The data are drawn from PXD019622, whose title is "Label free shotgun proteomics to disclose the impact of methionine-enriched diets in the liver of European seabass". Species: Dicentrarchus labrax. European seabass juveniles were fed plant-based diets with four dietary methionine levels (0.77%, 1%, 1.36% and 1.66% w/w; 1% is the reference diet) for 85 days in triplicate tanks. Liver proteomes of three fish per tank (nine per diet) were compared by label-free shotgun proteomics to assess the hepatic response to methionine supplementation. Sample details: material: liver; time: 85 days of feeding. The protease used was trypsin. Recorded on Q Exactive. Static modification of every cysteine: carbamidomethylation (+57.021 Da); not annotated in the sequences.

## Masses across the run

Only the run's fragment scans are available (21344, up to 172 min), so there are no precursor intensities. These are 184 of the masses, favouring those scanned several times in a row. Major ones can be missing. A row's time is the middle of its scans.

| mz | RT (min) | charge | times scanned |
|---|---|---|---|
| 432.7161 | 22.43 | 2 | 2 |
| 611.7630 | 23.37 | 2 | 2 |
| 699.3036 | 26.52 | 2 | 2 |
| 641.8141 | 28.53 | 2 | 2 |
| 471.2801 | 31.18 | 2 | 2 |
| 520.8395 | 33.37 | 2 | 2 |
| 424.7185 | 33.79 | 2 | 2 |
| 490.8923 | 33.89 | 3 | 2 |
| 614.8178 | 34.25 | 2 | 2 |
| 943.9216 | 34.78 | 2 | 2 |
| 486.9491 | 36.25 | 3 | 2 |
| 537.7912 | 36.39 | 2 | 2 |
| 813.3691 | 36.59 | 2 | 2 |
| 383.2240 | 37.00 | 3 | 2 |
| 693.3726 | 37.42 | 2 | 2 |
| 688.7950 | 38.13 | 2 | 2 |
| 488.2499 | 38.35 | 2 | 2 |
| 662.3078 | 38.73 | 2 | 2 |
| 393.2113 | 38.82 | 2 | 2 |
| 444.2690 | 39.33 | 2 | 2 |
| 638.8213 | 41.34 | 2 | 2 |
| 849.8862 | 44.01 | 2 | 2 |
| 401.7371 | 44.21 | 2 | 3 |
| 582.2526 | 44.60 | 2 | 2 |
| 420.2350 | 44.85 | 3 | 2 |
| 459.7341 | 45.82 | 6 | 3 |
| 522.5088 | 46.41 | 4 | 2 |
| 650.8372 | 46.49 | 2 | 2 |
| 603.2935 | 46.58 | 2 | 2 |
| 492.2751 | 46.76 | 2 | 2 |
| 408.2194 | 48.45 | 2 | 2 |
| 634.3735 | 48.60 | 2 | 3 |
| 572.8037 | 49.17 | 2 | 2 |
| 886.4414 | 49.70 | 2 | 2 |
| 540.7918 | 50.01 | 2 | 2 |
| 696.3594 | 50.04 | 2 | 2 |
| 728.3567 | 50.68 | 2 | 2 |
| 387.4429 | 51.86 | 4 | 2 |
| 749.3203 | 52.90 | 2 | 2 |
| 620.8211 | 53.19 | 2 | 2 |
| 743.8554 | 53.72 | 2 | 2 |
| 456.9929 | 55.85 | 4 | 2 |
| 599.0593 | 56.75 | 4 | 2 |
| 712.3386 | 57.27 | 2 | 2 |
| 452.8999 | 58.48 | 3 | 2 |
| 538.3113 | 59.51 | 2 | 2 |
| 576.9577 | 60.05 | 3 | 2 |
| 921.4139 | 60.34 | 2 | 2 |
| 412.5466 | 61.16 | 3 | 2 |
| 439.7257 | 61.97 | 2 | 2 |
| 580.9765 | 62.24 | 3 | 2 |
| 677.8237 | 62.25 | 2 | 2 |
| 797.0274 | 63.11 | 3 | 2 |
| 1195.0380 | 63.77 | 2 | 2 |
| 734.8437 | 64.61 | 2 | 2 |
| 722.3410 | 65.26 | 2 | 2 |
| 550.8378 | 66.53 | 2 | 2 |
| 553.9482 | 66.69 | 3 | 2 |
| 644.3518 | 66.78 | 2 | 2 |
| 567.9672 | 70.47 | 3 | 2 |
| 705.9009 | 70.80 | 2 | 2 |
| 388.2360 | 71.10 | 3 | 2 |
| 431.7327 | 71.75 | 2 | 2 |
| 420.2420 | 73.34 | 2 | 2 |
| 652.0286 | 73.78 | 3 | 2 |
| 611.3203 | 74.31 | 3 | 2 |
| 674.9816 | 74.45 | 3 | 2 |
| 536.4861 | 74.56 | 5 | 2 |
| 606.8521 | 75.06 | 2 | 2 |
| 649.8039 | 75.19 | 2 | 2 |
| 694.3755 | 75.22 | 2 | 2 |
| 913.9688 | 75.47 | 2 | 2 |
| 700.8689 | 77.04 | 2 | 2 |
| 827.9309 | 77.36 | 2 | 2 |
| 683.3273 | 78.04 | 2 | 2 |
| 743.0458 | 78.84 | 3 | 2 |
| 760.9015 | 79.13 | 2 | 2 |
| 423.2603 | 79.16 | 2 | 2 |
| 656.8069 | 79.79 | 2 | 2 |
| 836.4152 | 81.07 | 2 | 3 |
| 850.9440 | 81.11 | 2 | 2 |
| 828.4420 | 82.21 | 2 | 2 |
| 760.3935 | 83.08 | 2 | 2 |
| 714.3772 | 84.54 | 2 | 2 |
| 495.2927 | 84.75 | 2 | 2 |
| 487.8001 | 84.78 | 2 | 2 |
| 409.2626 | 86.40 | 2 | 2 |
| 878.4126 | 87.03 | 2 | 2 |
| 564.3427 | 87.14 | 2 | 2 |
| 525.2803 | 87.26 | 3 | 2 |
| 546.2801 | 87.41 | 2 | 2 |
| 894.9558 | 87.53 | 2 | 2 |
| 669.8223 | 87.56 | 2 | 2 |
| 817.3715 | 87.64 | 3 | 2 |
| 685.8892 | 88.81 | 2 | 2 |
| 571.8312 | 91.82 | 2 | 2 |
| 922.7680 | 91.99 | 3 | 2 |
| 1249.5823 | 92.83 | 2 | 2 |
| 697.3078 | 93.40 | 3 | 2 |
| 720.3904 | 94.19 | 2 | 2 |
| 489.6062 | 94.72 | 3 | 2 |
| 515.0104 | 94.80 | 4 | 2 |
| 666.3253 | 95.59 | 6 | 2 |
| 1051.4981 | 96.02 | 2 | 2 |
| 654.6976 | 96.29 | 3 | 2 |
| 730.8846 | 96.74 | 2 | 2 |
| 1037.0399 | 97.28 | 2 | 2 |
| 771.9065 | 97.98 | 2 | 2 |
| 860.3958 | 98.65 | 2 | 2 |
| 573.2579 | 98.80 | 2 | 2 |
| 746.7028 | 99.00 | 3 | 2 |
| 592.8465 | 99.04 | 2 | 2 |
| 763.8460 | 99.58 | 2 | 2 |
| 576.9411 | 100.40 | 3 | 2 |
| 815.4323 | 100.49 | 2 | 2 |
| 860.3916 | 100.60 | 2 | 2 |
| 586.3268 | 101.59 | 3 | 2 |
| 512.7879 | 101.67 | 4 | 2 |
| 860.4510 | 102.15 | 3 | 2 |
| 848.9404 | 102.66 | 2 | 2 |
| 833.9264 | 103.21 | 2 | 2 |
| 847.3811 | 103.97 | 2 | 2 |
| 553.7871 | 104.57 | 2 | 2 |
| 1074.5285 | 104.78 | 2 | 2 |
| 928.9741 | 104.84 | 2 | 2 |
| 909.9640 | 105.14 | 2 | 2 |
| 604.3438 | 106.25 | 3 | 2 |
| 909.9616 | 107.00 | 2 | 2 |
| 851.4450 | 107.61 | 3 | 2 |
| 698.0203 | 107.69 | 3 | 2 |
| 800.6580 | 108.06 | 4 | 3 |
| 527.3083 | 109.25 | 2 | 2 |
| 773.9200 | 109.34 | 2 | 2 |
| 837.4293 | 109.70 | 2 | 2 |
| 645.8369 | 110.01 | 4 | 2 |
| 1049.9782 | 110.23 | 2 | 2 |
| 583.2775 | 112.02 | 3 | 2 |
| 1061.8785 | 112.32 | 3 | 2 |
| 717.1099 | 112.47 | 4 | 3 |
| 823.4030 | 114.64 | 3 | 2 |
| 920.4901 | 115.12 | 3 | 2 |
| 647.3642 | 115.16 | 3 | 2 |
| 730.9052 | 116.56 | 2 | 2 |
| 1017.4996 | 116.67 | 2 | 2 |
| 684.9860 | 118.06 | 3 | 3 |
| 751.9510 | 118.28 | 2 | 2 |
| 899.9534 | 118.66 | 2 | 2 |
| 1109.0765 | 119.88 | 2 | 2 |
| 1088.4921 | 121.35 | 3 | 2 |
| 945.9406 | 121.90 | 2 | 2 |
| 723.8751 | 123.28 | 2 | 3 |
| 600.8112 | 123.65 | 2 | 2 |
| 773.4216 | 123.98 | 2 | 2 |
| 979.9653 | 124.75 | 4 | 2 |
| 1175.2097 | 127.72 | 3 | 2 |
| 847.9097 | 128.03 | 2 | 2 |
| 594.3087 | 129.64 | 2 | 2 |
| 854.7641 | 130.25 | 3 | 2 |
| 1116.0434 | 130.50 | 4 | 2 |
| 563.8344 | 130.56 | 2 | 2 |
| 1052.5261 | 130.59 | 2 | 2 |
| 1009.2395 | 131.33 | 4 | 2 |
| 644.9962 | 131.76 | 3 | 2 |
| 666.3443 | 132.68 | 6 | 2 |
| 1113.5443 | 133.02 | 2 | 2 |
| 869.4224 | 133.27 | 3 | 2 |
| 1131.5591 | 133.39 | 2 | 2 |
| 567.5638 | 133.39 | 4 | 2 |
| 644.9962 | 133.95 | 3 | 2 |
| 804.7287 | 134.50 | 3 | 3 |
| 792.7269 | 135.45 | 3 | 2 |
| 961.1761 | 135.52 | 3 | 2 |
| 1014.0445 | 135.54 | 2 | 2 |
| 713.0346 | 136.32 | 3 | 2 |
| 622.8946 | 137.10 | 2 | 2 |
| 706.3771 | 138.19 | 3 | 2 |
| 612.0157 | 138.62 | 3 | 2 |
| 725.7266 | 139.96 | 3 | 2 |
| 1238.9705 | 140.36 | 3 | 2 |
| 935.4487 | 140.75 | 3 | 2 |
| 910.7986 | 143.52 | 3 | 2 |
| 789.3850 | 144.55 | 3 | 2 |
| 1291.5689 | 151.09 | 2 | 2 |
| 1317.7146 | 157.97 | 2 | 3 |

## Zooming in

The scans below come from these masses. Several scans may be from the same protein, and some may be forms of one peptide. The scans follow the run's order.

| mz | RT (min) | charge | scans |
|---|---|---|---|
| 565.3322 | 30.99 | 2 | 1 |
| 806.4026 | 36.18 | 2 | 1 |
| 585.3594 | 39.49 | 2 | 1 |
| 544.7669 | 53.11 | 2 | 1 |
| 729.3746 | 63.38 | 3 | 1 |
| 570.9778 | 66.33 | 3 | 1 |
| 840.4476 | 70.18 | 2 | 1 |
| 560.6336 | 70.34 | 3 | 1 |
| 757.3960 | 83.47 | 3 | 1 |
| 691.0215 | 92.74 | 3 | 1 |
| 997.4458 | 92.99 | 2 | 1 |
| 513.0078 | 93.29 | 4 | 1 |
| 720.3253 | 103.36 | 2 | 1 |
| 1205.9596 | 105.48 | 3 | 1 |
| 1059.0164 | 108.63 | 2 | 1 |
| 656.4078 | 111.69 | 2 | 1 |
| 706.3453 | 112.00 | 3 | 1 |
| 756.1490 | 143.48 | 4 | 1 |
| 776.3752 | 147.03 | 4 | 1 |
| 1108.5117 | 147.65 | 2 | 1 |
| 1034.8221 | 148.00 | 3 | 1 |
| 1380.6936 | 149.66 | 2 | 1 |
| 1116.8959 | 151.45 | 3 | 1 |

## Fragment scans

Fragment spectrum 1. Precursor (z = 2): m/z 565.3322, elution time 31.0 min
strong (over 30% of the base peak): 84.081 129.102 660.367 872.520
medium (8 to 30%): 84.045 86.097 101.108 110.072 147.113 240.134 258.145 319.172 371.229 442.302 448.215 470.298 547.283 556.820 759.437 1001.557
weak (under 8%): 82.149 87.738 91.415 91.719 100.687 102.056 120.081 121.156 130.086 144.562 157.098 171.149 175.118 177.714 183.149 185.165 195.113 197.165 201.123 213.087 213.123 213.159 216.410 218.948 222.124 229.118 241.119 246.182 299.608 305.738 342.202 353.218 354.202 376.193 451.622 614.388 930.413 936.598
Peak assignments: 175.118 is y1 +R, 319.172 is y3 +GS, 448.215 is y4 +E, 547.283 is y5 +V, 660.367 is y6 +L, 759.437 is y7 +V, 872.520 is y8 +L, 1001.557 is y9 +E, 258.145 is b2 +KE, 371.229 is b3 +L, 470.298 is b4 +V, 240.134 is b2-H2O, 241.119 is b2-NH3, 353.218 is b3-H2O, 354.202 is b3-NH3, 101.108 is a1, 442.302 is a4, 556.820 is parent-NH3++, 185.165 is int LV-CO, 201.123 is int VE-CO, 213.159 is int LV, 229.118 is int VE, 342.202 is int ELV, 84.045 is imm(E-H2O), 84.081 is imm(K-NH3), 86.097 is imm(L/I), 102.056 is imm(E)
Peptide: KELVLVEGSR - 0.99
Protein: Lysosome membrane protein 2 (LOC127370461, A0A8C4F2D3)

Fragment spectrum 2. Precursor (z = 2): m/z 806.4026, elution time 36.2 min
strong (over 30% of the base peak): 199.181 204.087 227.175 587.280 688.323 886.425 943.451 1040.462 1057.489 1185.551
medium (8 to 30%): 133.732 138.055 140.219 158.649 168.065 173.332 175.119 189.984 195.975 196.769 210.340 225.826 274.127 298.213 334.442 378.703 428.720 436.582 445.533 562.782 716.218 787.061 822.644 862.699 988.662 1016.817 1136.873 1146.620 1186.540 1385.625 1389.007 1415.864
Peak assignments: 175.119 is y1 +R, 587.280 is y5, 688.323 is y6 +T, 886.425 is y8 +PT, 943.451 is y9 +G, 1057.489 is y10 +N, 1185.551 is y12 +GA, 1385.625 is y14 +AE, 227.175 is b2 +II, 298.213 is b3 +A, 1040.462 is y10-NH3, 199.181 is a2
Peptide: IIAEGANGPTTPEADR - 0.99
Protein: a variant or close relative of glutamate dehydrogenase [NAD(P)(+)] (glud1b, A0A8C4IDJ8)

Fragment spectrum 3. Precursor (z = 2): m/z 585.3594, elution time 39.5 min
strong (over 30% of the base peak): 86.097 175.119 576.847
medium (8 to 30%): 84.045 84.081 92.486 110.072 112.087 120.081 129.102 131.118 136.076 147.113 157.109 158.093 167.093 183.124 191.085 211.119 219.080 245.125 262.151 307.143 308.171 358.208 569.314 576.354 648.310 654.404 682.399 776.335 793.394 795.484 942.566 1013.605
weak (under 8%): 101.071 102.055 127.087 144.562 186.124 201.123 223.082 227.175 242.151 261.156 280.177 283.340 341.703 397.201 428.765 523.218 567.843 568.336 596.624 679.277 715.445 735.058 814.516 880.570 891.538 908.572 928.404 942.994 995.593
Peak assignments: 175.119 is y1 +R, 262.151 is y2 +S, 715.445 is y6, 814.516 is y7 +V, 942.566 is y8 +Q, 1013.605 is y9 +A, 569.314 is b5, 682.399 is b6 +I, 341.703 is b6++, 795.484 is b7 +L, 908.572 is b8 +I, 995.593 is b9 +S, 157.109 is y1-H2O, 158.093 is y1-NH3, 245.125 is y2-NH3, 358.208 is y3-NH3, 211.119 is b2-NH3, 891.538 is b8-NH3, 654.404 is a6, 880.570 is a8, 576.354 is parent-H2O++, 576.847 is parent-NH3++, 201.123 is int IS, 227.175 is int IL, 84.045 is imm(Q-NH3), 86.097 is imm(L/I), 101.071 is imm(Q), 112.087 is imm(R-NH3)
Peptide: RAQVNILISR - 0.99
Protein: Lysosome membrane protein 2 (LOC127370461, A0A8C4F2D3)

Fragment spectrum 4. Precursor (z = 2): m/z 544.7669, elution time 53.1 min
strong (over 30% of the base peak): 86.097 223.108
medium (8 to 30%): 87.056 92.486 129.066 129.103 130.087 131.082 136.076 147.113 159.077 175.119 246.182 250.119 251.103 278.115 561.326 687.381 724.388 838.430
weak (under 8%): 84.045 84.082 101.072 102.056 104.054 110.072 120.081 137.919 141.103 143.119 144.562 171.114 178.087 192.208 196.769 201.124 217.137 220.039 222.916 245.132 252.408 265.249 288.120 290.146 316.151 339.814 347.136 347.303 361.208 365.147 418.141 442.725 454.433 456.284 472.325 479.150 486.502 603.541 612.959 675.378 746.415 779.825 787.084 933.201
Peak assignments: 147.113 is y1 +K, 246.182 is y2 +V, 361.208 is y3 +D, 561.326 is y5 +SL, 724.388 is y6 +Y, 838.430 is y7 +N, 251.103 is b2 +SY, 365.147 is b3 +N, 129.103 is y1-H2O, 130.087 is y1-NH3, 456.284 is y4-H2O, 347.136 is b3-H2O, 223.108 is a2, 201.124 is int SL, 250.119 is int YN-CO, 278.115 is int YN, 316.151 is int SLD, 84.082 is imm(K-NH3), 86.097 is imm(L/I), 87.056 is imm(N), 136.076 is imm(Y)
Peptide: SYNYSLDVK - 0.99
Protein: methylcrotonoyl-CoA carboxylase (si:ch211-198n5.11, A0A8P4G2N2)

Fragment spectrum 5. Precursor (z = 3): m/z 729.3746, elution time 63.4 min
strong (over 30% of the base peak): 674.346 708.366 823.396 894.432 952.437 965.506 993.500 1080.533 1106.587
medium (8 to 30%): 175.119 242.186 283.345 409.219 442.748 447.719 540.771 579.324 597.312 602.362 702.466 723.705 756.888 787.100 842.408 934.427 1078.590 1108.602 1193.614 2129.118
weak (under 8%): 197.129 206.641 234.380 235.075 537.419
Peak assignments: 175.119 is y1 +R, 409.219 is y3 +AY, 579.324 is y5 +GI, 708.366 is y6 +E, 823.396 is y7 +D, 952.437 is y8 +E, 1080.533 is y9 +K, 540.771 is y9++, 1193.614 is y10 +L, 597.312 is y10++, 756.888 is y13++ +YGV, 674.346 is b6, 894.432 is b8 +YG, 447.719 is b8++, 993.500 is b9 +V, 1106.587 is b10 +L, 934.427 is y8-H2O, 965.506 is a9, 1078.590 is a10, 723.705 is parent-NH3+++, 242.186 is int LK
Peptide: RTISTDYGVLKEDEGIAYR - 0.99
Protein: thioredoxin-dependent peroxiredoxin (A0A8J9S2M9)

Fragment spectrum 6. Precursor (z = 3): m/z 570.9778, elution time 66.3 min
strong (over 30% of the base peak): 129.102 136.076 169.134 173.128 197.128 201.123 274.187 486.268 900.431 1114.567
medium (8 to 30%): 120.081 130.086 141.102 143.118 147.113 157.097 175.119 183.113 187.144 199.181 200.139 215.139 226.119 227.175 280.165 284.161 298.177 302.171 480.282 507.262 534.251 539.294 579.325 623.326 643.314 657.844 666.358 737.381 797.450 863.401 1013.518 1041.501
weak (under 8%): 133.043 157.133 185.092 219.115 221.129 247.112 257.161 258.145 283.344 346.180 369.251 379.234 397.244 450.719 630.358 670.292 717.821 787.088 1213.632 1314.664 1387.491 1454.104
Peak assignments: 175.119 is y1 +R, 274.187 is y2 +V, 486.268 is y4 +PD, 623.326 is y5 +H, 900.431 is y7 +YN, 450.719 is y7++, 1013.518 is y8 +I, 507.262 is y8++, 1114.567 is y9 +T, 1213.632 is y10 +V, 657.844 is y11++ +T, 201.123 is b2 +IS, 298.177 is b3 +P, 397.244 is b4 +V, 257.161 is y2-NH3, 183.113 is b2-H2O, 280.165 is b3-H2O, 379.234 is b4-H2O, 480.282 is b5-H2O, 173.128 is a2, 369.251 is a4, 157.097 is int SP-CO, 169.134 is int PV-CO, 185.092 is int SP, 187.144 is int TI-CO, 197.128 is int PV, 215.139 is int TI, 284.161 is int SPV, 302.171 is int TVT, 136.076 is imm(Y)
Peptide: ISPVTVTIYNHPDVR - 0.99
Protein: Nucleoporin 210 (nup210, A0A8P4KN20)

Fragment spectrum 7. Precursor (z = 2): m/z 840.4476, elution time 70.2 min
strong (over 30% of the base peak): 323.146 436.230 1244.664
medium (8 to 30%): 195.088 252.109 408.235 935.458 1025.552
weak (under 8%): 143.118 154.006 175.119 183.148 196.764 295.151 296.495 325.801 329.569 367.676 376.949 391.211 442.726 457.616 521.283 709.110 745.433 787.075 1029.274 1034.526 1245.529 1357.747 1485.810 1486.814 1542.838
Peak assignments: 175.119 is y1 +R, 521.283 is y4 +FQA, 935.458 is y8, 1034.526 is y9 +V, 1244.664 is y11 +PI, 1357.747 is y12 +I, 1485.810 is y14 +GA, 1542.838 is y15 +G, 195.088 is b2 +HG, 252.109 is b3 +G, 323.146 is b4 +A, 436.230 is b5 +I, 745.433 is b8 +PIV, 295.151 is a4, 408.235 is a5, 1486.814 is y14 13C
Peptide: HGGAIPIVPTSEFQAR - 0.99
Protein: a variant or close relative of glutamate dehydrogenase [NAD(P)(+)] (glud1b, A0A8C4IDJ8)

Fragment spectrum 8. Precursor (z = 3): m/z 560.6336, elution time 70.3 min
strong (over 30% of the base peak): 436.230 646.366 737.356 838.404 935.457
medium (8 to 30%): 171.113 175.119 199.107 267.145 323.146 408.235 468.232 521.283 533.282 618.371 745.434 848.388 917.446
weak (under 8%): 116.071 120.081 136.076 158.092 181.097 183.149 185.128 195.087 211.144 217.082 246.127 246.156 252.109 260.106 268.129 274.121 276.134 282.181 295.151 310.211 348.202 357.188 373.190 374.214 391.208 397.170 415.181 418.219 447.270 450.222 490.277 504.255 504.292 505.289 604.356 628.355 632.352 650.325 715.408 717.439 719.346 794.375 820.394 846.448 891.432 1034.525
Same neutral mass as scan 7, in a different charge state and at about the same time. Shared peaks include scan 7's b3, b4, b5, b8, y1, y4, y8 and y9.
Peak assignments: 175.119 is y1 +R, 246.156 is y2 +A, 374.214 is y3 +Q, 521.283 is y4 +F, 650.325 is y5 +E, 737.356 is y6 +S, 838.404 is y7 +T, 935.457 is y8 +P, 468.232 is y8++, 1034.525 is y9 +V, 195.087 is b2 +HG, 252.109 is b3 +G, 323.146 is b4 +A, 436.230 is b5 +I, 533.282 is b6 +P, 267.145 is b6++, 646.366 is b7 +I, 745.434 is b8 +V, 158.092 is y1-NH3, 357.188 is y3-NH3, 504.255 is y4-NH3, 719.346 is y6-H2O, 820.394 is y7-H2O, 917.446 is y8-H2O, 418.219 is b5-H2O, 628.355 is b7-H2O, 295.151 is a4, 408.235 is a5, 505.289 is a6, 618.371 is a7, 717.439 is a8, 171.113 is int PT-CO, 181.097 is int PT-H2O, 183.149 is int IP-CO, 185.128 is int AI, 199.107 is int PT, 211.144 is int IP, 217.082 is int SE, 276.134 is int FQ, 282.181 is int AIP, 310.211 is int PIV, 415.181 is int PTSE, 120.081 is imm(F)
Peptide: HGGAIPIVPTSEFQAR - 0.99
Protein: a variant or close relative of glutamate dehydrogenase [NAD(P)(+)] (glud1b, A0A8C4IDJ8)

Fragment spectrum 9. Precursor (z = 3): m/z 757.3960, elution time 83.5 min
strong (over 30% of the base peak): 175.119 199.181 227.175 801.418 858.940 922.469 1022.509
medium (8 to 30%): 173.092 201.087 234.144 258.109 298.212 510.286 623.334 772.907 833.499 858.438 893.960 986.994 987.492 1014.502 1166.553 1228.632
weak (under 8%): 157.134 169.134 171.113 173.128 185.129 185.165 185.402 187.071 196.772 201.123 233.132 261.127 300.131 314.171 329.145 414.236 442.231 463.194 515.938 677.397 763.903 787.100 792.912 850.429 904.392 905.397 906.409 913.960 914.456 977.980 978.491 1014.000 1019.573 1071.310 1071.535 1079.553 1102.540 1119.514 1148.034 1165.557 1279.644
Against scan 2, the neutral mass is about 658.38 Da heavier. Shared peaks include that scan's b2, b3 and y1.
Peak assignments: 175.119 is y1 +R, 677.397 is y5, 833.499 is y6 +R, 510.286 is y8++ +AD, 623.334 is y10++ +PE, 772.907 is y13++ +PTT, 801.418 is y14++ +G, 858.438 is y15++ +N, 893.960 is y16++ +A, 922.469 is y17++ +G, 986.994 is y18++ +E, 1022.509 is y19++ +A, 227.175 is b2 +II, 298.212 is b3 +A, 1228.632 is y10-NH3, 763.903 is y13-H2O++, 792.912 is y14-NH3++, 913.960 is y17-NH3++, 977.980 is y18-H2O++, 1014.000 is y19-NH3++, 199.181 is a2, 157.134 is int IA-CO, 173.092 is int AE-CO, 185.129 is int IA, 187.071 is int EG, 201.087 is int AE, 258.109 is int AEG, 300.131 is int GANG, 314.171 is int IAE, 329.145 is int AEGA, 914.456 is y17-NH3++ 13C, 987.492 is y18++ 13C, 1014.502 is y19-NH3++ 13C
Peptide: IIAEGANGPTTPEADRIFLER - 0.99
Protein: a variant or close relative of glutamate dehydrogenase [NAD(P)(+)] (glud1b, A0A8C4IDJ8)

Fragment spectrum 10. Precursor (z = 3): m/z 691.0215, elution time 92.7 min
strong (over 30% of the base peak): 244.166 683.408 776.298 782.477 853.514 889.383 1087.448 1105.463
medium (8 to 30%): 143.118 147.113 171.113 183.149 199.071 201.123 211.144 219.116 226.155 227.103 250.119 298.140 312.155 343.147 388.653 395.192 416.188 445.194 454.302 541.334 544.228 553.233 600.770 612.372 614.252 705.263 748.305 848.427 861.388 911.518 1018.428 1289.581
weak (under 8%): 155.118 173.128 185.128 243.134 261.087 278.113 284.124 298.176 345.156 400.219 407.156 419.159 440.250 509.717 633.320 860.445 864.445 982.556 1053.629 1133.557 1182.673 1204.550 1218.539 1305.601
Peak assignments: 147.113 is y1 +K, 244.166 is y2 +P, 454.302 is y4 +PI, 541.334 is y5 +S, 612.372 is y6 +A, 683.408 is y7 +A, 782.477 is y8 +V, 853.514 is y9 +A, 1053.629 is y11 +SI, 1182.673 is y12 +E, 416.188 is b4, 705.263 is b6 +EC, 776.298 is b7 +A, 388.653 is b7++, 889.383 is b8 +I, 445.194 is b8++, 1018.428 is b9 +E, 509.717 is b9++, 1105.463 is b10 +S, 553.233 is b10++, 1218.539 is b11 +I, 1289.581 is b12 +A, 226.155 is y2-H2O, 298.176 is y6-NH3++, 1087.448 is b10-H2O, 544.228 is b10-H2O++, 600.770 is b11-H2O++, 748.305 is a7, 861.388 is a8, 143.118 is int AV-CO, 171.113 is int AV, 173.128 is int SI-CO, 183.149 is int PI-CO, 185.128 is int AI, 201.123 is int SI, 211.144 is int PI, 243.134 is int IE, 345.156 is int CAI
Peptide: RGSDECAIESIAVAASPIPK - 0.99
Protein: Dipeptidyl peptidase 1 (A0A8C4NQH2)

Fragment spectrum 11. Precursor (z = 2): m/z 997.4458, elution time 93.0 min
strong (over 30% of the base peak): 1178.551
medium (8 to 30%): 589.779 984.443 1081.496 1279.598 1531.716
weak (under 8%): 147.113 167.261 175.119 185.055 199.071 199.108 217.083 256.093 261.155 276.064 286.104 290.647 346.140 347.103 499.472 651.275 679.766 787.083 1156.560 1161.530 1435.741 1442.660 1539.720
Peak assignments: 175.119 is y1 +R, 651.275 is y5, 984.443 is y8 +GYI, 1081.496 is y9 +P, 1178.551 is y10 +P, 589.779 is y10++, 1279.598 is y11 +T, 1442.660 is y12 +Y, 1161.530 is y10-NH3, 346.140 is b3-H2O, 199.071 is int SE-H2O, 199.108 is int TP, 217.083 is int SE
Peptide: FSESTYTPPGYISEMER - 0.90
Protein: Nucleoporin 210 (nup210, A0A8P4KN20)

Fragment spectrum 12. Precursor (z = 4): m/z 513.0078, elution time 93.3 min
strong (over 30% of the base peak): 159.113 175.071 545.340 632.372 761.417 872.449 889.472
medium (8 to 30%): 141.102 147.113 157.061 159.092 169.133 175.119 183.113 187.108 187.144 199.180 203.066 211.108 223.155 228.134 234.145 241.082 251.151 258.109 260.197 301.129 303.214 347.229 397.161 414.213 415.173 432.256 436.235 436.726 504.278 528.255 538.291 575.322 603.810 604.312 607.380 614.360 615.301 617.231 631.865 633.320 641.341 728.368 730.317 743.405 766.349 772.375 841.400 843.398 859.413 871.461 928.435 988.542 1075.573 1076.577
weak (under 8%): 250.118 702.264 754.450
Peak assignments: 147.113 is y1 +K, 303.214 is y2 +R, 432.256 is y3 +E, 545.340 is y4 +L, 632.372 is y5 +S, 761.417 is y6 +E, 889.472 is y7 +Q, 988.542 is y8 +V, 1075.573 is y9 +S, 538.291 is y9++, 603.810 is y10++ +M, 203.066 is b2 +DS, 617.231 is b5 +NYH, 730.317 is b6 +L, 843.398 is b7 +L, 614.360 is y5-H2O, 743.405 is y6-H2O, 871.461 is y7-H2O, 872.449 is y7-NH3, 436.235 is y7-H2O++, 436.726 is y7-NH3++, 175.071 is a2, 159.113 is int SV-CO, 187.108 is int SV, 223.155 is int HL-CO, 228.134 is int VQ, 251.151 is int HL, 258.109 is int QE, 301.129 is int YH, 414.213 is int YHL, 415.173 is int NYH, 528.255 is int NYHL, 604.312 is y10++ 13C, 1076.577 is y9 13C
Peptide: DSNYHLLMSVQESLERK - 0.99
Protein: glutamate dehydrogenase [NAD(P)(+)] (glud1b, A0A8C4IDJ8)

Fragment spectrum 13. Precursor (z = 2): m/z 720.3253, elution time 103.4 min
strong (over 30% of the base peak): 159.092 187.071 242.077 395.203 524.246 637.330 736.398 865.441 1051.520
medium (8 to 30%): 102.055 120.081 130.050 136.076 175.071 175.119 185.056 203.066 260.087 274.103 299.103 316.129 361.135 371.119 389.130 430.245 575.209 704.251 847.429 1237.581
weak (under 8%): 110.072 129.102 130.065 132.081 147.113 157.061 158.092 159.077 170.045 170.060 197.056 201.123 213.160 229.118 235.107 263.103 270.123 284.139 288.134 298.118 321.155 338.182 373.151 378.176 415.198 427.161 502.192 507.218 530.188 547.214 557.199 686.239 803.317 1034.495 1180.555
Peak assignments: 175.119 is y1 +R, 338.182 is y2 +Y, 395.203 is y3 +G, 524.246 is y4 +E, 637.330 is y5 +I, 736.398 is y6 +V, 865.441 is y7 +E, 1051.520 is y8 +W, 1180.555 is y9 +E, 1237.581 is y10 +G, 203.066 is b2 +DS, 260.087 is b3 +G, 389.130 is b4 +E, 575.209 is b5 +W, 704.251 is b6 +E, 803.317 is b7 +V, 158.092 is y1-NH3, 321.155 is y2-NH3, 378.176 is y3-NH3, 507.218 is y4-NH3, 847.429 is y7-H2O, 1034.495 is y8-NH3, 185.056 is b2-H2O, 242.077 is b3-H2O, 371.119 is b4-H2O, 557.199 is b5-H2O, 686.239 is b6-H2O, 175.071 is a2, 361.135 is a4, 547.214 is a5, 159.077 is int GE-CO, 187.071 is int GE, 201.123 is int EV-CO, 213.160 is int VI, 229.118 is int EV, 274.103 is int SGE, 288.134 is int EW-CO, 298.118 is int EW-H2O, 316.129 is int EW, 373.151 is int GEW, 415.198 is int WEV, 502.192 is int GEWE, 102.055 is imm(E), 136.076 is imm(Y), 159.092 is imm(W)
Peptide: DSGEWEVIEGYR - 0.99
Protein: a variant or close relative of glutamate dehydrogenase [NAD(P)(+)] (glud1b, A0A8C4IDJ8)

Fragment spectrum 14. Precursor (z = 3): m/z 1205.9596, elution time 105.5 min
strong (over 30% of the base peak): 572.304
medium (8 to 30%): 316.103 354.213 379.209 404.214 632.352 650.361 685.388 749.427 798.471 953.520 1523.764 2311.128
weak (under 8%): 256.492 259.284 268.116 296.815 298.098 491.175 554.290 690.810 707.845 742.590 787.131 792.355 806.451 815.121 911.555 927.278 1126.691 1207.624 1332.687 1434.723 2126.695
Peak assignments: 404.214 is y4, 572.304 is y6 +PA, 685.388 is y7 +I, 798.471 is y8 +L, 911.555 is y9 +I, 1523.764 is y14, 379.209 is b3 +LQH, 650.361 is b6 +GTI, 749.427 is b7 +V, 806.451 is b8 +G, 953.520 is b9 +F, 632.352 is b6-H2O, 298.098 is int CH, 354.213 is int PGAK
Peptide: LQHGTIVGFPGAKPYEGNILEADCHILIPAAGEK - 0.90
Protein: glutamate dehydrogenase [NAD(P)(+)] (glud1b, A0A8C4IDJ8)

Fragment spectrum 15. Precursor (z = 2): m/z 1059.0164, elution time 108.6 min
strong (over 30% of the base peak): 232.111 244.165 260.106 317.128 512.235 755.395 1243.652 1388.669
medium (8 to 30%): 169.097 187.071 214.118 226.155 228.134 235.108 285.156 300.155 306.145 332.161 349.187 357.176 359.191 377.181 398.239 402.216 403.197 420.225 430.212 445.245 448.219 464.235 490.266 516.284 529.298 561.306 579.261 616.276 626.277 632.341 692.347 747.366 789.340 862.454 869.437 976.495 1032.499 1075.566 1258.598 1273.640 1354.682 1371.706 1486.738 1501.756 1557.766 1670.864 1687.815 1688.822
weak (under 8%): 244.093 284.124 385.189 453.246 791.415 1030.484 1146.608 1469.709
Peak assignments: 244.165 is y2 +PK, 359.191 is y3 +D, 529.298 is y5 +GI, 755.395 is y7 +PE, 869.437 is y8 +N, 1032.499 is y9 +Y, 1273.640 is y12 +GAI, 1388.669 is y13 +D, 1501.756 is y14 +I, 1687.815 is y16 +GE, 260.106 is b2 +CV, 317.128 is b3 +G, 430.212 is b4 +I, 616.276 is b6 +GE, 226.155 is y2-H2O, 232.111 is a2, 402.216 is a4, 228.134 is int GIG, 244.093 is int DGA, 284.124 is int PEG, 300.155 is int IGE, 357.176 is int GIGE, 512.235 is int PEGID, 1688.822 is y16 13C
Peptide: CVGIGEIDGAIYNPEGIDPK - 0.99
Protein: glutamate dehydrogenase [NAD(P)(+)] (glud1b, A0A8C4IDJ8)

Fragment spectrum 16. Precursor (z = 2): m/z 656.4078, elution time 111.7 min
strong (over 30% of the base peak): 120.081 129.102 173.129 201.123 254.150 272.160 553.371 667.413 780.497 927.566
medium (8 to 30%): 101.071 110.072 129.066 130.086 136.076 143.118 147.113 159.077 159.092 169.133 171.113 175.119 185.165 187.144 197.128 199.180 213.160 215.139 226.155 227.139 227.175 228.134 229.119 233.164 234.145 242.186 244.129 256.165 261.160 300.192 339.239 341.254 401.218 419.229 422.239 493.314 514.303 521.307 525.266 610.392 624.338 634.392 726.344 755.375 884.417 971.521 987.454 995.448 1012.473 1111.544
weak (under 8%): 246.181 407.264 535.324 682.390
Peak assignments: 147.113 is y1 +K, 246.181 is y2 +V, 553.371 is y5 +PPL, 610.392 is y6 +G, 667.413 is y7 +G, 780.497 is y8 +L, 927.566 is y9 +F, 171.113 is b2 +IG, 272.160 is b3 +T, 129.102 is y1-H2O, 130.086 is y1-NH3, 341.254 is y3-H2O, 254.150 is b3-H2O, 514.303 is b5-H2O, 143.118 is a2, 228.134 is int LGG, 407.264 is int PPLV, 419.229 is int GTIF, 120.081 is imm(F)
Peptide: IGTIFLGGPPLVK - 0.99
Protein: methylcrotonoyl-CoA carboxylase (si:ch211-198n5.11, A0A8P4G2N2)

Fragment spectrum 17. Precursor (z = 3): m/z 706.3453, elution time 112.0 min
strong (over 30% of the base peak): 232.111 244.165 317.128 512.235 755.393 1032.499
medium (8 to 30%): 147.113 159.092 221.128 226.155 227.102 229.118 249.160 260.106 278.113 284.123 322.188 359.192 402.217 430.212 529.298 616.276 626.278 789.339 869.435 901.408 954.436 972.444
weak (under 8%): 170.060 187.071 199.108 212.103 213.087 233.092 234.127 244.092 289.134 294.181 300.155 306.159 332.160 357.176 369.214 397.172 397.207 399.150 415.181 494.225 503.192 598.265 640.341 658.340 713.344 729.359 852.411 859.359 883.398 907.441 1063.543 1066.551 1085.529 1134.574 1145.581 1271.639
Same neutral mass as scan 15, in a different charge state, but 3 min later. Shared peaks include that scan's b4, b6, y2, y3, y5, y7, y8 and y9.
Peak assignments: 147.113 is y1 +K, 244.165 is y2 +P, 359.192 is y3 +D, 529.298 is y5 +GI, 658.340 is y6 +E, 755.393 is y7 +P, 869.435 is y8 +N, 1032.499 is y9 +Y, 1145.581 is y10 +I, 260.106 is b2 +CV, 317.128 is b3 +G, 430.212 is b4 +I, 616.276 is b6 +GE, 729.359 is b7 +I, 901.408 is b9 +DG, 972.444 is b10 +A, 1085.529 is b11 +I, 226.155 is y2-H2O, 852.411 is y8-NH3, 598.265 is b6-H2O, 883.398 is b9-H2O, 954.436 is b10-H2O, 232.111 is a2, 289.134 is a3, 402.217 is a4, 187.071 is int GE, 199.108 is int PE-CO, 212.103 is int NP, 213.087 is int DP, 227.102 is int PE, 229.118 is int ID, 244.092 is int DGA, 278.113 is int YN, 284.123 is int PEG, 300.155 is int IGE, 357.176 is int GIGE, 397.207 is int PEGI, 415.181 is int GEID, 512.235 is int PEGID
Peptide: CVGIGEIDGAIYNPEGIDPK - 0.99
Protein: glutamate dehydrogenase [NAD(P)(+)] (glud1b, A0A8C4IDJ8)

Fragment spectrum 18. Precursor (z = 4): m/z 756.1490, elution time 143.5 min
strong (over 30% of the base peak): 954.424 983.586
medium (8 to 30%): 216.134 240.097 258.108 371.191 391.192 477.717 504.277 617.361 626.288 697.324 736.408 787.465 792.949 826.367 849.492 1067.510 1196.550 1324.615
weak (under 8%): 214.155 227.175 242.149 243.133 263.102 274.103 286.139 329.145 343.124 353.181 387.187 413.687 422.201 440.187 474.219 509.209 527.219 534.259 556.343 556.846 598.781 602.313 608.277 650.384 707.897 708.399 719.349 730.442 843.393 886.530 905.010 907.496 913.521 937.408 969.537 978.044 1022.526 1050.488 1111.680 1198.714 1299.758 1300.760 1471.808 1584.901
Peak assignments: 391.192 is y3 +SER, 504.277 is y4 +L, 617.361 is y5 +L, 730.442 is y6 +L, 787.465 is y7 +G, 886.530 is y8 +V, 983.586 is y9 +P, 1111.680 is y10 +K, 556.343 is y10++, 1198.714 is y11 +S, 1299.758 is y12 +T, 650.384 is y12++, 707.897 is y13++ +D, 1471.808 is y14 +G, 736.408 is y14++, 1584.901 is y15 +L, 792.949 is y15++, 849.492 is y16++ +I, 913.521 is y17++ +Q, 978.044 is y18++ +E, 440.187 is b4, 527.219 is b5 +S, 626.288 is b6 +V, 697.324 is b7 +A, 826.367 is b8 +E, 413.687 is b8++, 954.424 is b9 +Q, 477.717 is b9++, 1067.510 is b10 +L, 534.259 is b10++, 1196.550 is b11 +E, 598.781 is b11++, 1324.615 is b12 +Q, 719.349 is b13++ +I, 905.010 is y17-NH3++, 969.537 is y18-NH3++, 509.209 is b5-H2O, 608.277 is b6-H2O, 937.408 is b9-NH3, 1050.488 is b10-NH3, 214.155 is int QL-CO, 216.134 is int SK, 227.175 is int IL, 240.097 is int EQ-H2O, 242.149 is int QL, 243.133 is int LE, 258.108 is int EQ, 274.103 is int GDT, 286.139 is int LGD, 329.145 is int AEQ, 353.181 is int EQL-H2O, 371.191 is int EQL, 387.187 is int SVAE, 556.846 is y10++ 13C, 708.399 is y13++ 13C, 1300.760 is y12 13C
Peptide: NSTHSVAEQLEQILGDTSKPVGLLLSER - 0.99
Protein: Protein BCCIP homolog (A0A8P4GI15)

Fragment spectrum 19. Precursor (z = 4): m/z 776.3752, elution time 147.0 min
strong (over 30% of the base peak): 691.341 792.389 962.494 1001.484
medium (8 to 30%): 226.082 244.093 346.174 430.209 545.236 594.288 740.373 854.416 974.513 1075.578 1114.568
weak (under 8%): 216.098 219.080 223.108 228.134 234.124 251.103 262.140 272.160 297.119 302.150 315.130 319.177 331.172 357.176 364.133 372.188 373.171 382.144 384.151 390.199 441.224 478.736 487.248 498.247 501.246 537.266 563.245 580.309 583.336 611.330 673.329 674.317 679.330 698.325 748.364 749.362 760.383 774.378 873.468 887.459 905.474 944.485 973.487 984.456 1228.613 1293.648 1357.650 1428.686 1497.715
Peak assignments: 262.140 is y2 +DK, 390.199 is y3 +Q, 537.266 is y4 +F, 594.288 is y5 +G, 691.341 is y6 +P, 346.174 is y6++, 792.389 is y7 +T, 905.474 is y8 +L, 962.494 is y9 +G, 1075.578 is y10 +L, 1293.648 is y12 +SM, 441.224 is b4, 498.247 is b5 +G, 611.330 is b6 +I, 740.373 is b7 +E, 854.416 is b8 +N, 1001.484 is b9 +F, 501.246 is b9++, 1114.568 is b10 +I, 1228.613 is b11 +N, 1357.650 is b12 +E, 679.330 is b12++, 1428.686 is b13 +A, 372.188 is y3-H2O, 373.171 is y3-NH3, 673.329 is y6-H2O, 674.317 is y6-NH3, 774.378 is y7-H2O, 887.459 is y8-H2O, 944.485 is y9-H2O, 984.456 is b9-NH3, 1497.715 is b14-H2O, 749.362 is b14-H2O++, 583.336 is a6, 973.487 is a9, 216.098 is int EN-CO, 219.080 is int MS, 223.108 is int SY-CO, 226.082 is int EN-H2O, 228.134 is int IN, 244.093 is int EN, 251.103 is int SY, 272.160 is int GLT, 297.119 is int NEA-H2O, 302.150 is int PGF, 315.130 is int NEA, 357.176 is int IEN, 364.133 is int SYM-H2O, 382.144 is int SYM, 430.209 is int PGFQ, 545.236 is int PGFQD
Peptide: GVFHGIENFINEASYMSMLGLTPGFQDK - 0.99
Protein: glutamate dehydrogenase [NAD(P)(+)] (glud1b, A0A8C4IDJ8)

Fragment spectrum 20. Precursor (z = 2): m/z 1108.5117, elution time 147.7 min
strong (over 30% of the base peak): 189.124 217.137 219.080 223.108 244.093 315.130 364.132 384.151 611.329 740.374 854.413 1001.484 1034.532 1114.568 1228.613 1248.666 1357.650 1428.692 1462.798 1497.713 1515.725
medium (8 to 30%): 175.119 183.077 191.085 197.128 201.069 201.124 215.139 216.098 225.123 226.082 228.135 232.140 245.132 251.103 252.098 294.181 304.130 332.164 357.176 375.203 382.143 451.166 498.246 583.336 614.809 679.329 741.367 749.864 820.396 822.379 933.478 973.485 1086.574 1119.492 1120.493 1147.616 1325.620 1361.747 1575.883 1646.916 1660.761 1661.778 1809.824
Compared with scan 19, this peptide measures about 886.46 Da lighter. Recurring here: that scan's b7, b8, b9, b10, b11, b12, b12++ and b13.
Peak assignments: 189.124 is y2 +LG, 498.246 is b5, 611.329 is b6 +I, 740.374 is b7 +E, 854.413 is b8 +N, 1001.484 is b9 +F, 1114.568 is b10 +I, 1228.613 is b11 +N, 614.809 is b11++, 1357.650 is b12 +E, 679.329 is b12++, 1428.692 is b13 +A, 1515.725 is b14 +S, 1809.824 is b16 +YM, 1497.713 is b14-H2O, 1660.761 is b15-H2O, 583.336 is a6, 973.485 is a9, 1086.574 is a10, 315.130 is int NEA, 332.164 is int SML, 357.176 is int IEN, 364.132 is int SYM-H2O, 375.203 is int NFI, 382.143 is int SYM, 1661.778 is b15-H2O 13C
Peptide: GVFHGIENFINEASYMSMLG - 0.99
Protein: glutamate dehydrogenase [NAD(P)(+)] (glud1b, A0A8C4IDJ8)

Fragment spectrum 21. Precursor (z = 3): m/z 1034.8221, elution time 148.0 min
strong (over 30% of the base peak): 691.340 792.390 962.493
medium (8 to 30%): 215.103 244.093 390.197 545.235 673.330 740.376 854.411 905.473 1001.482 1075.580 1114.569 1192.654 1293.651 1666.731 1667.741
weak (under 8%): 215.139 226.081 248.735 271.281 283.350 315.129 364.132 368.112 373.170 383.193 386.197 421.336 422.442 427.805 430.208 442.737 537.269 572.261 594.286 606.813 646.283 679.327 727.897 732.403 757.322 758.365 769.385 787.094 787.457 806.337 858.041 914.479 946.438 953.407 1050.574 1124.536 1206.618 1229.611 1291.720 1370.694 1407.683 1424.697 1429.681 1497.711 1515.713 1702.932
The same neutral mass as scan 19, at another charge. Recurring here: scan 19's y4, y5, y6, y7, y8, y9, y10 and y12.
Peak assignments: 390.197 is y3 +QDK, 537.269 is y4 +F, 594.286 is y5 +G, 691.340 is y6 +P, 792.390 is y7 +T, 905.473 is y8 +L, 962.493 is y9 +G, 1075.580 is y10 +L, 1206.618 is y11 +M, 1293.651 is y12 +S, 1424.697 is y13 +M, 740.376 is b7, 854.411 is b8 +N, 1001.482 is b9 +F, 1114.569 is b10 +I, 679.327 is b12++ +NE, 1515.713 is b14 +AS, 758.365 is b14++, 373.170 is y3-NH3, 673.330 is y6-H2O, 1497.711 is b14-H2O, 215.139 is int LT, 226.081 is int EN-H2O, 244.093 is int EN, 315.129 is int NEA, 430.208 is int PGFQ, 545.235 is int PGFQD
Peptide: GVFHGIENFINEASYMSMLGLTPGFQDK - 0.90
Protein: glutamate dehydrogenase [NAD(P)(+)] (glud1b, A0A8C4IDJ8)

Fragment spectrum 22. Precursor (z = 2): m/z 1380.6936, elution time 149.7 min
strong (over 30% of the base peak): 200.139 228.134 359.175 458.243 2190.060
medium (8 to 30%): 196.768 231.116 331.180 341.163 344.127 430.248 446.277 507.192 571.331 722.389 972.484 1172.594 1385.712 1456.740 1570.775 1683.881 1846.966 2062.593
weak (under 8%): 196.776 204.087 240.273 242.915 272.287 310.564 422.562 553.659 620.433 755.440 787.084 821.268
Peak assignments: 446.277 is y3 +WLK, 722.389 is y5 +FE, 972.484 is y7 +SY, 1172.594 is y9 +TV, 1385.712 is y12 +GGV, 1456.740 is y13 +A, 1683.881 is y15 +LN, 2190.060 is y19, 228.134 is b2 +NI, 359.175 is b3 +M, 458.243 is b4 +V, 571.331 is b5 +I, 341.163 is b3-H2O, 200.139 is a2, 331.180 is a3, 430.248 is a4, 231.116 is int MV, 344.127 is int PDM, 507.192 is int PDMY
Peptide: NIMVIPDMYLNAGGVTVSYFEWLK - 0.99
Protein: a variant or close relative of glutamate dehydrogenase [NAD(P)(+)] (glud1b, A0A8C4IDJ8)

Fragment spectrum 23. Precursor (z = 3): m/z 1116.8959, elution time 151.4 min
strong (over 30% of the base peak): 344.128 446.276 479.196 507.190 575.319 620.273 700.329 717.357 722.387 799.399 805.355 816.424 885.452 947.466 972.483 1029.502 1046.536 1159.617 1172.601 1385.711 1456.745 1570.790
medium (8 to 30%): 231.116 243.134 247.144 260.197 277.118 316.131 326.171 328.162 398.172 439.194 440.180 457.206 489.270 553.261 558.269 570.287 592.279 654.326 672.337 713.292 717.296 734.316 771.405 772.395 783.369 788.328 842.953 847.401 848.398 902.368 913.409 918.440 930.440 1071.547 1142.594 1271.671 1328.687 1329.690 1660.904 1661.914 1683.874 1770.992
Peak assignments: 260.197 is y2 +LK, 446.276 is y3 +W, 575.319 is y4 +E, 722.387 is y5 +F, 885.452 is y6 +Y, 972.483 is y7 +S, 1071.547 is y8 +V, 1172.601 is y9 +T, 1271.671 is y10 +V, 1328.687 is y11 +G, 1385.711 is y12 +G, 1456.745 is y13 +A, 1570.790 is y14 +N, 1683.874 is y15 +L, 247.144 is b2 +VF, 489.270 is b4 +LE, 717.357 is b6 +NN, 816.424 is b7 +V, 947.466 is b8 +M, 1046.536 is b9 +V, 1159.617 is b10 +I, 700.329 is b6-NH3, 799.399 is b7-NH3, 930.440 is b8-NH3, 1029.502 is b9-NH3, 1142.594 is b10-NH3, 231.116 is int VM, 243.134 is int LE, 277.118 is int FE, 316.131 is int EW, 326.171 is int IPD, 328.162 is int NNV, 344.128 is int PDM, 398.172 is int SYF, 440.180 is int YFE, 457.206 is int ENNV, 507.190 is int PDMY, 620.273 is int PDMYL, 734.316 is int PDMYLN, 1329.690 is y11 13C
Peptide: VFLENNVMVIPDMYLNAGGVTVSYFEWLK - 0.99
Protein: glutamate dehydrogenase [NAD(P)(+)] (glud1b, A0A8C4IDJ8)

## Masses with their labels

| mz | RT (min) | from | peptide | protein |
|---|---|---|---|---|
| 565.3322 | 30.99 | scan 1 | KELVLVEGSR | Lysosome membrane protein 2 (A0A8C4F2D3) |
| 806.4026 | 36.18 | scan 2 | IIAEGANGPTTPEADR | a variant or close relative of glud1b |
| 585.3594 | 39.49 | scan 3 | RAQVNILISR | Lysosome membrane protein 2 (A0A8C4F2D3) |
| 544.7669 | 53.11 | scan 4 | SYNYSLDVK | si:ch211-198n5.11 |
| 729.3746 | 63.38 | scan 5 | RTISTDYGVLKEDEGIAYR | thioredoxin-dependent peroxiredoxin (A0A8J9S2M9) |
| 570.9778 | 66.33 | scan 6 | ISPVTVTIYNHPDVR | nup210 |
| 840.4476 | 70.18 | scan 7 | HGGAIPIVPTSEFQAR | a variant or close relative of glud1b |
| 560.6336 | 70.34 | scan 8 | HGGAIPIVPTSEFQAR | a variant or close relative of glud1b |
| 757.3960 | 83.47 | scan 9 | IIAEGANGPTTPEADRIFLER | a variant or close relative of glud1b |
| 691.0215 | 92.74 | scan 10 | RGSDECAIESIAVAASPIPK | Dipeptidyl peptidase 1 (A0A8C4NQH2) |
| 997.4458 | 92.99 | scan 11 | FSESTYTPPGYISEMER | nup210 |
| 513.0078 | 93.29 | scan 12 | DSNYHLLMSVQESLERK | glud1b |
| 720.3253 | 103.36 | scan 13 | DSGEWEVIEGYR | a variant or close relative of glud1b |
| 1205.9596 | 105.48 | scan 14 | LQHGTIVGFPGAKPYEGNILEADCHILIPAAGEK | glud1b |
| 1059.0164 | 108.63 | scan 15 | CVGIGEIDGAIYNPEGIDPK | glud1b |
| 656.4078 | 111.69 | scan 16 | IGTIFLGGPPLVK | si:ch211-198n5.11 |
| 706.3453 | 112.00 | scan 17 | CVGIGEIDGAIYNPEGIDPK | glud1b |
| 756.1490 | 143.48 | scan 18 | NSTHSVAEQLEQILGDTSKPVGLLLSER | Protein BCCIP homolog (A0A8P4GI15) |
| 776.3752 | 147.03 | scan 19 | GVFHGIENFINEASYMSMLGLTPGFQDK | glud1b |
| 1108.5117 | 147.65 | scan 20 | GVFHGIENFINEASYMSMLG | glud1b |
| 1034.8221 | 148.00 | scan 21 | GVFHGIENFINEASYMSMLGLTPGFQDK | glud1b |
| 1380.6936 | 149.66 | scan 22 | NIMVIPDMYLNAGGVTVSYFEWLK | a variant or close relative of glud1b |
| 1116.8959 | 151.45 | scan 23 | VFLENNVMVIPDMYLNAGGVTVSYFEWLK | glud1b |

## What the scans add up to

- Scans 1 and 3: 2 peptides of Lysosome membrane protein 2 (LOC127370461, A0A8C4F2D3). These scans cover residues 41-50 and 388-397 of its 520 residues.
- Scans 2, 7, 8, 9, 12, 13, 14, 15, 17, 19, 20, 21, 22 and 23: 11 peptides of glutamate dehydrogenase [NAD(P)(+)] (glud1b, A0A8C4IDJ8) or of its close relatives.
- Scans 4 and 16: 2 peptides of methylcrotonoyl-CoA carboxylase (si:ch211-198n5.11, A0A8P4G2N2). These scans cover residues 274-286 and 371-379 of its 602 residues.
- Scans 6 and 11: 2 peptides of Nucleoporin 210 (nup210, A0A8P4KN20). These scans cover residues 181-197 and 895-909 of its 1886 residues.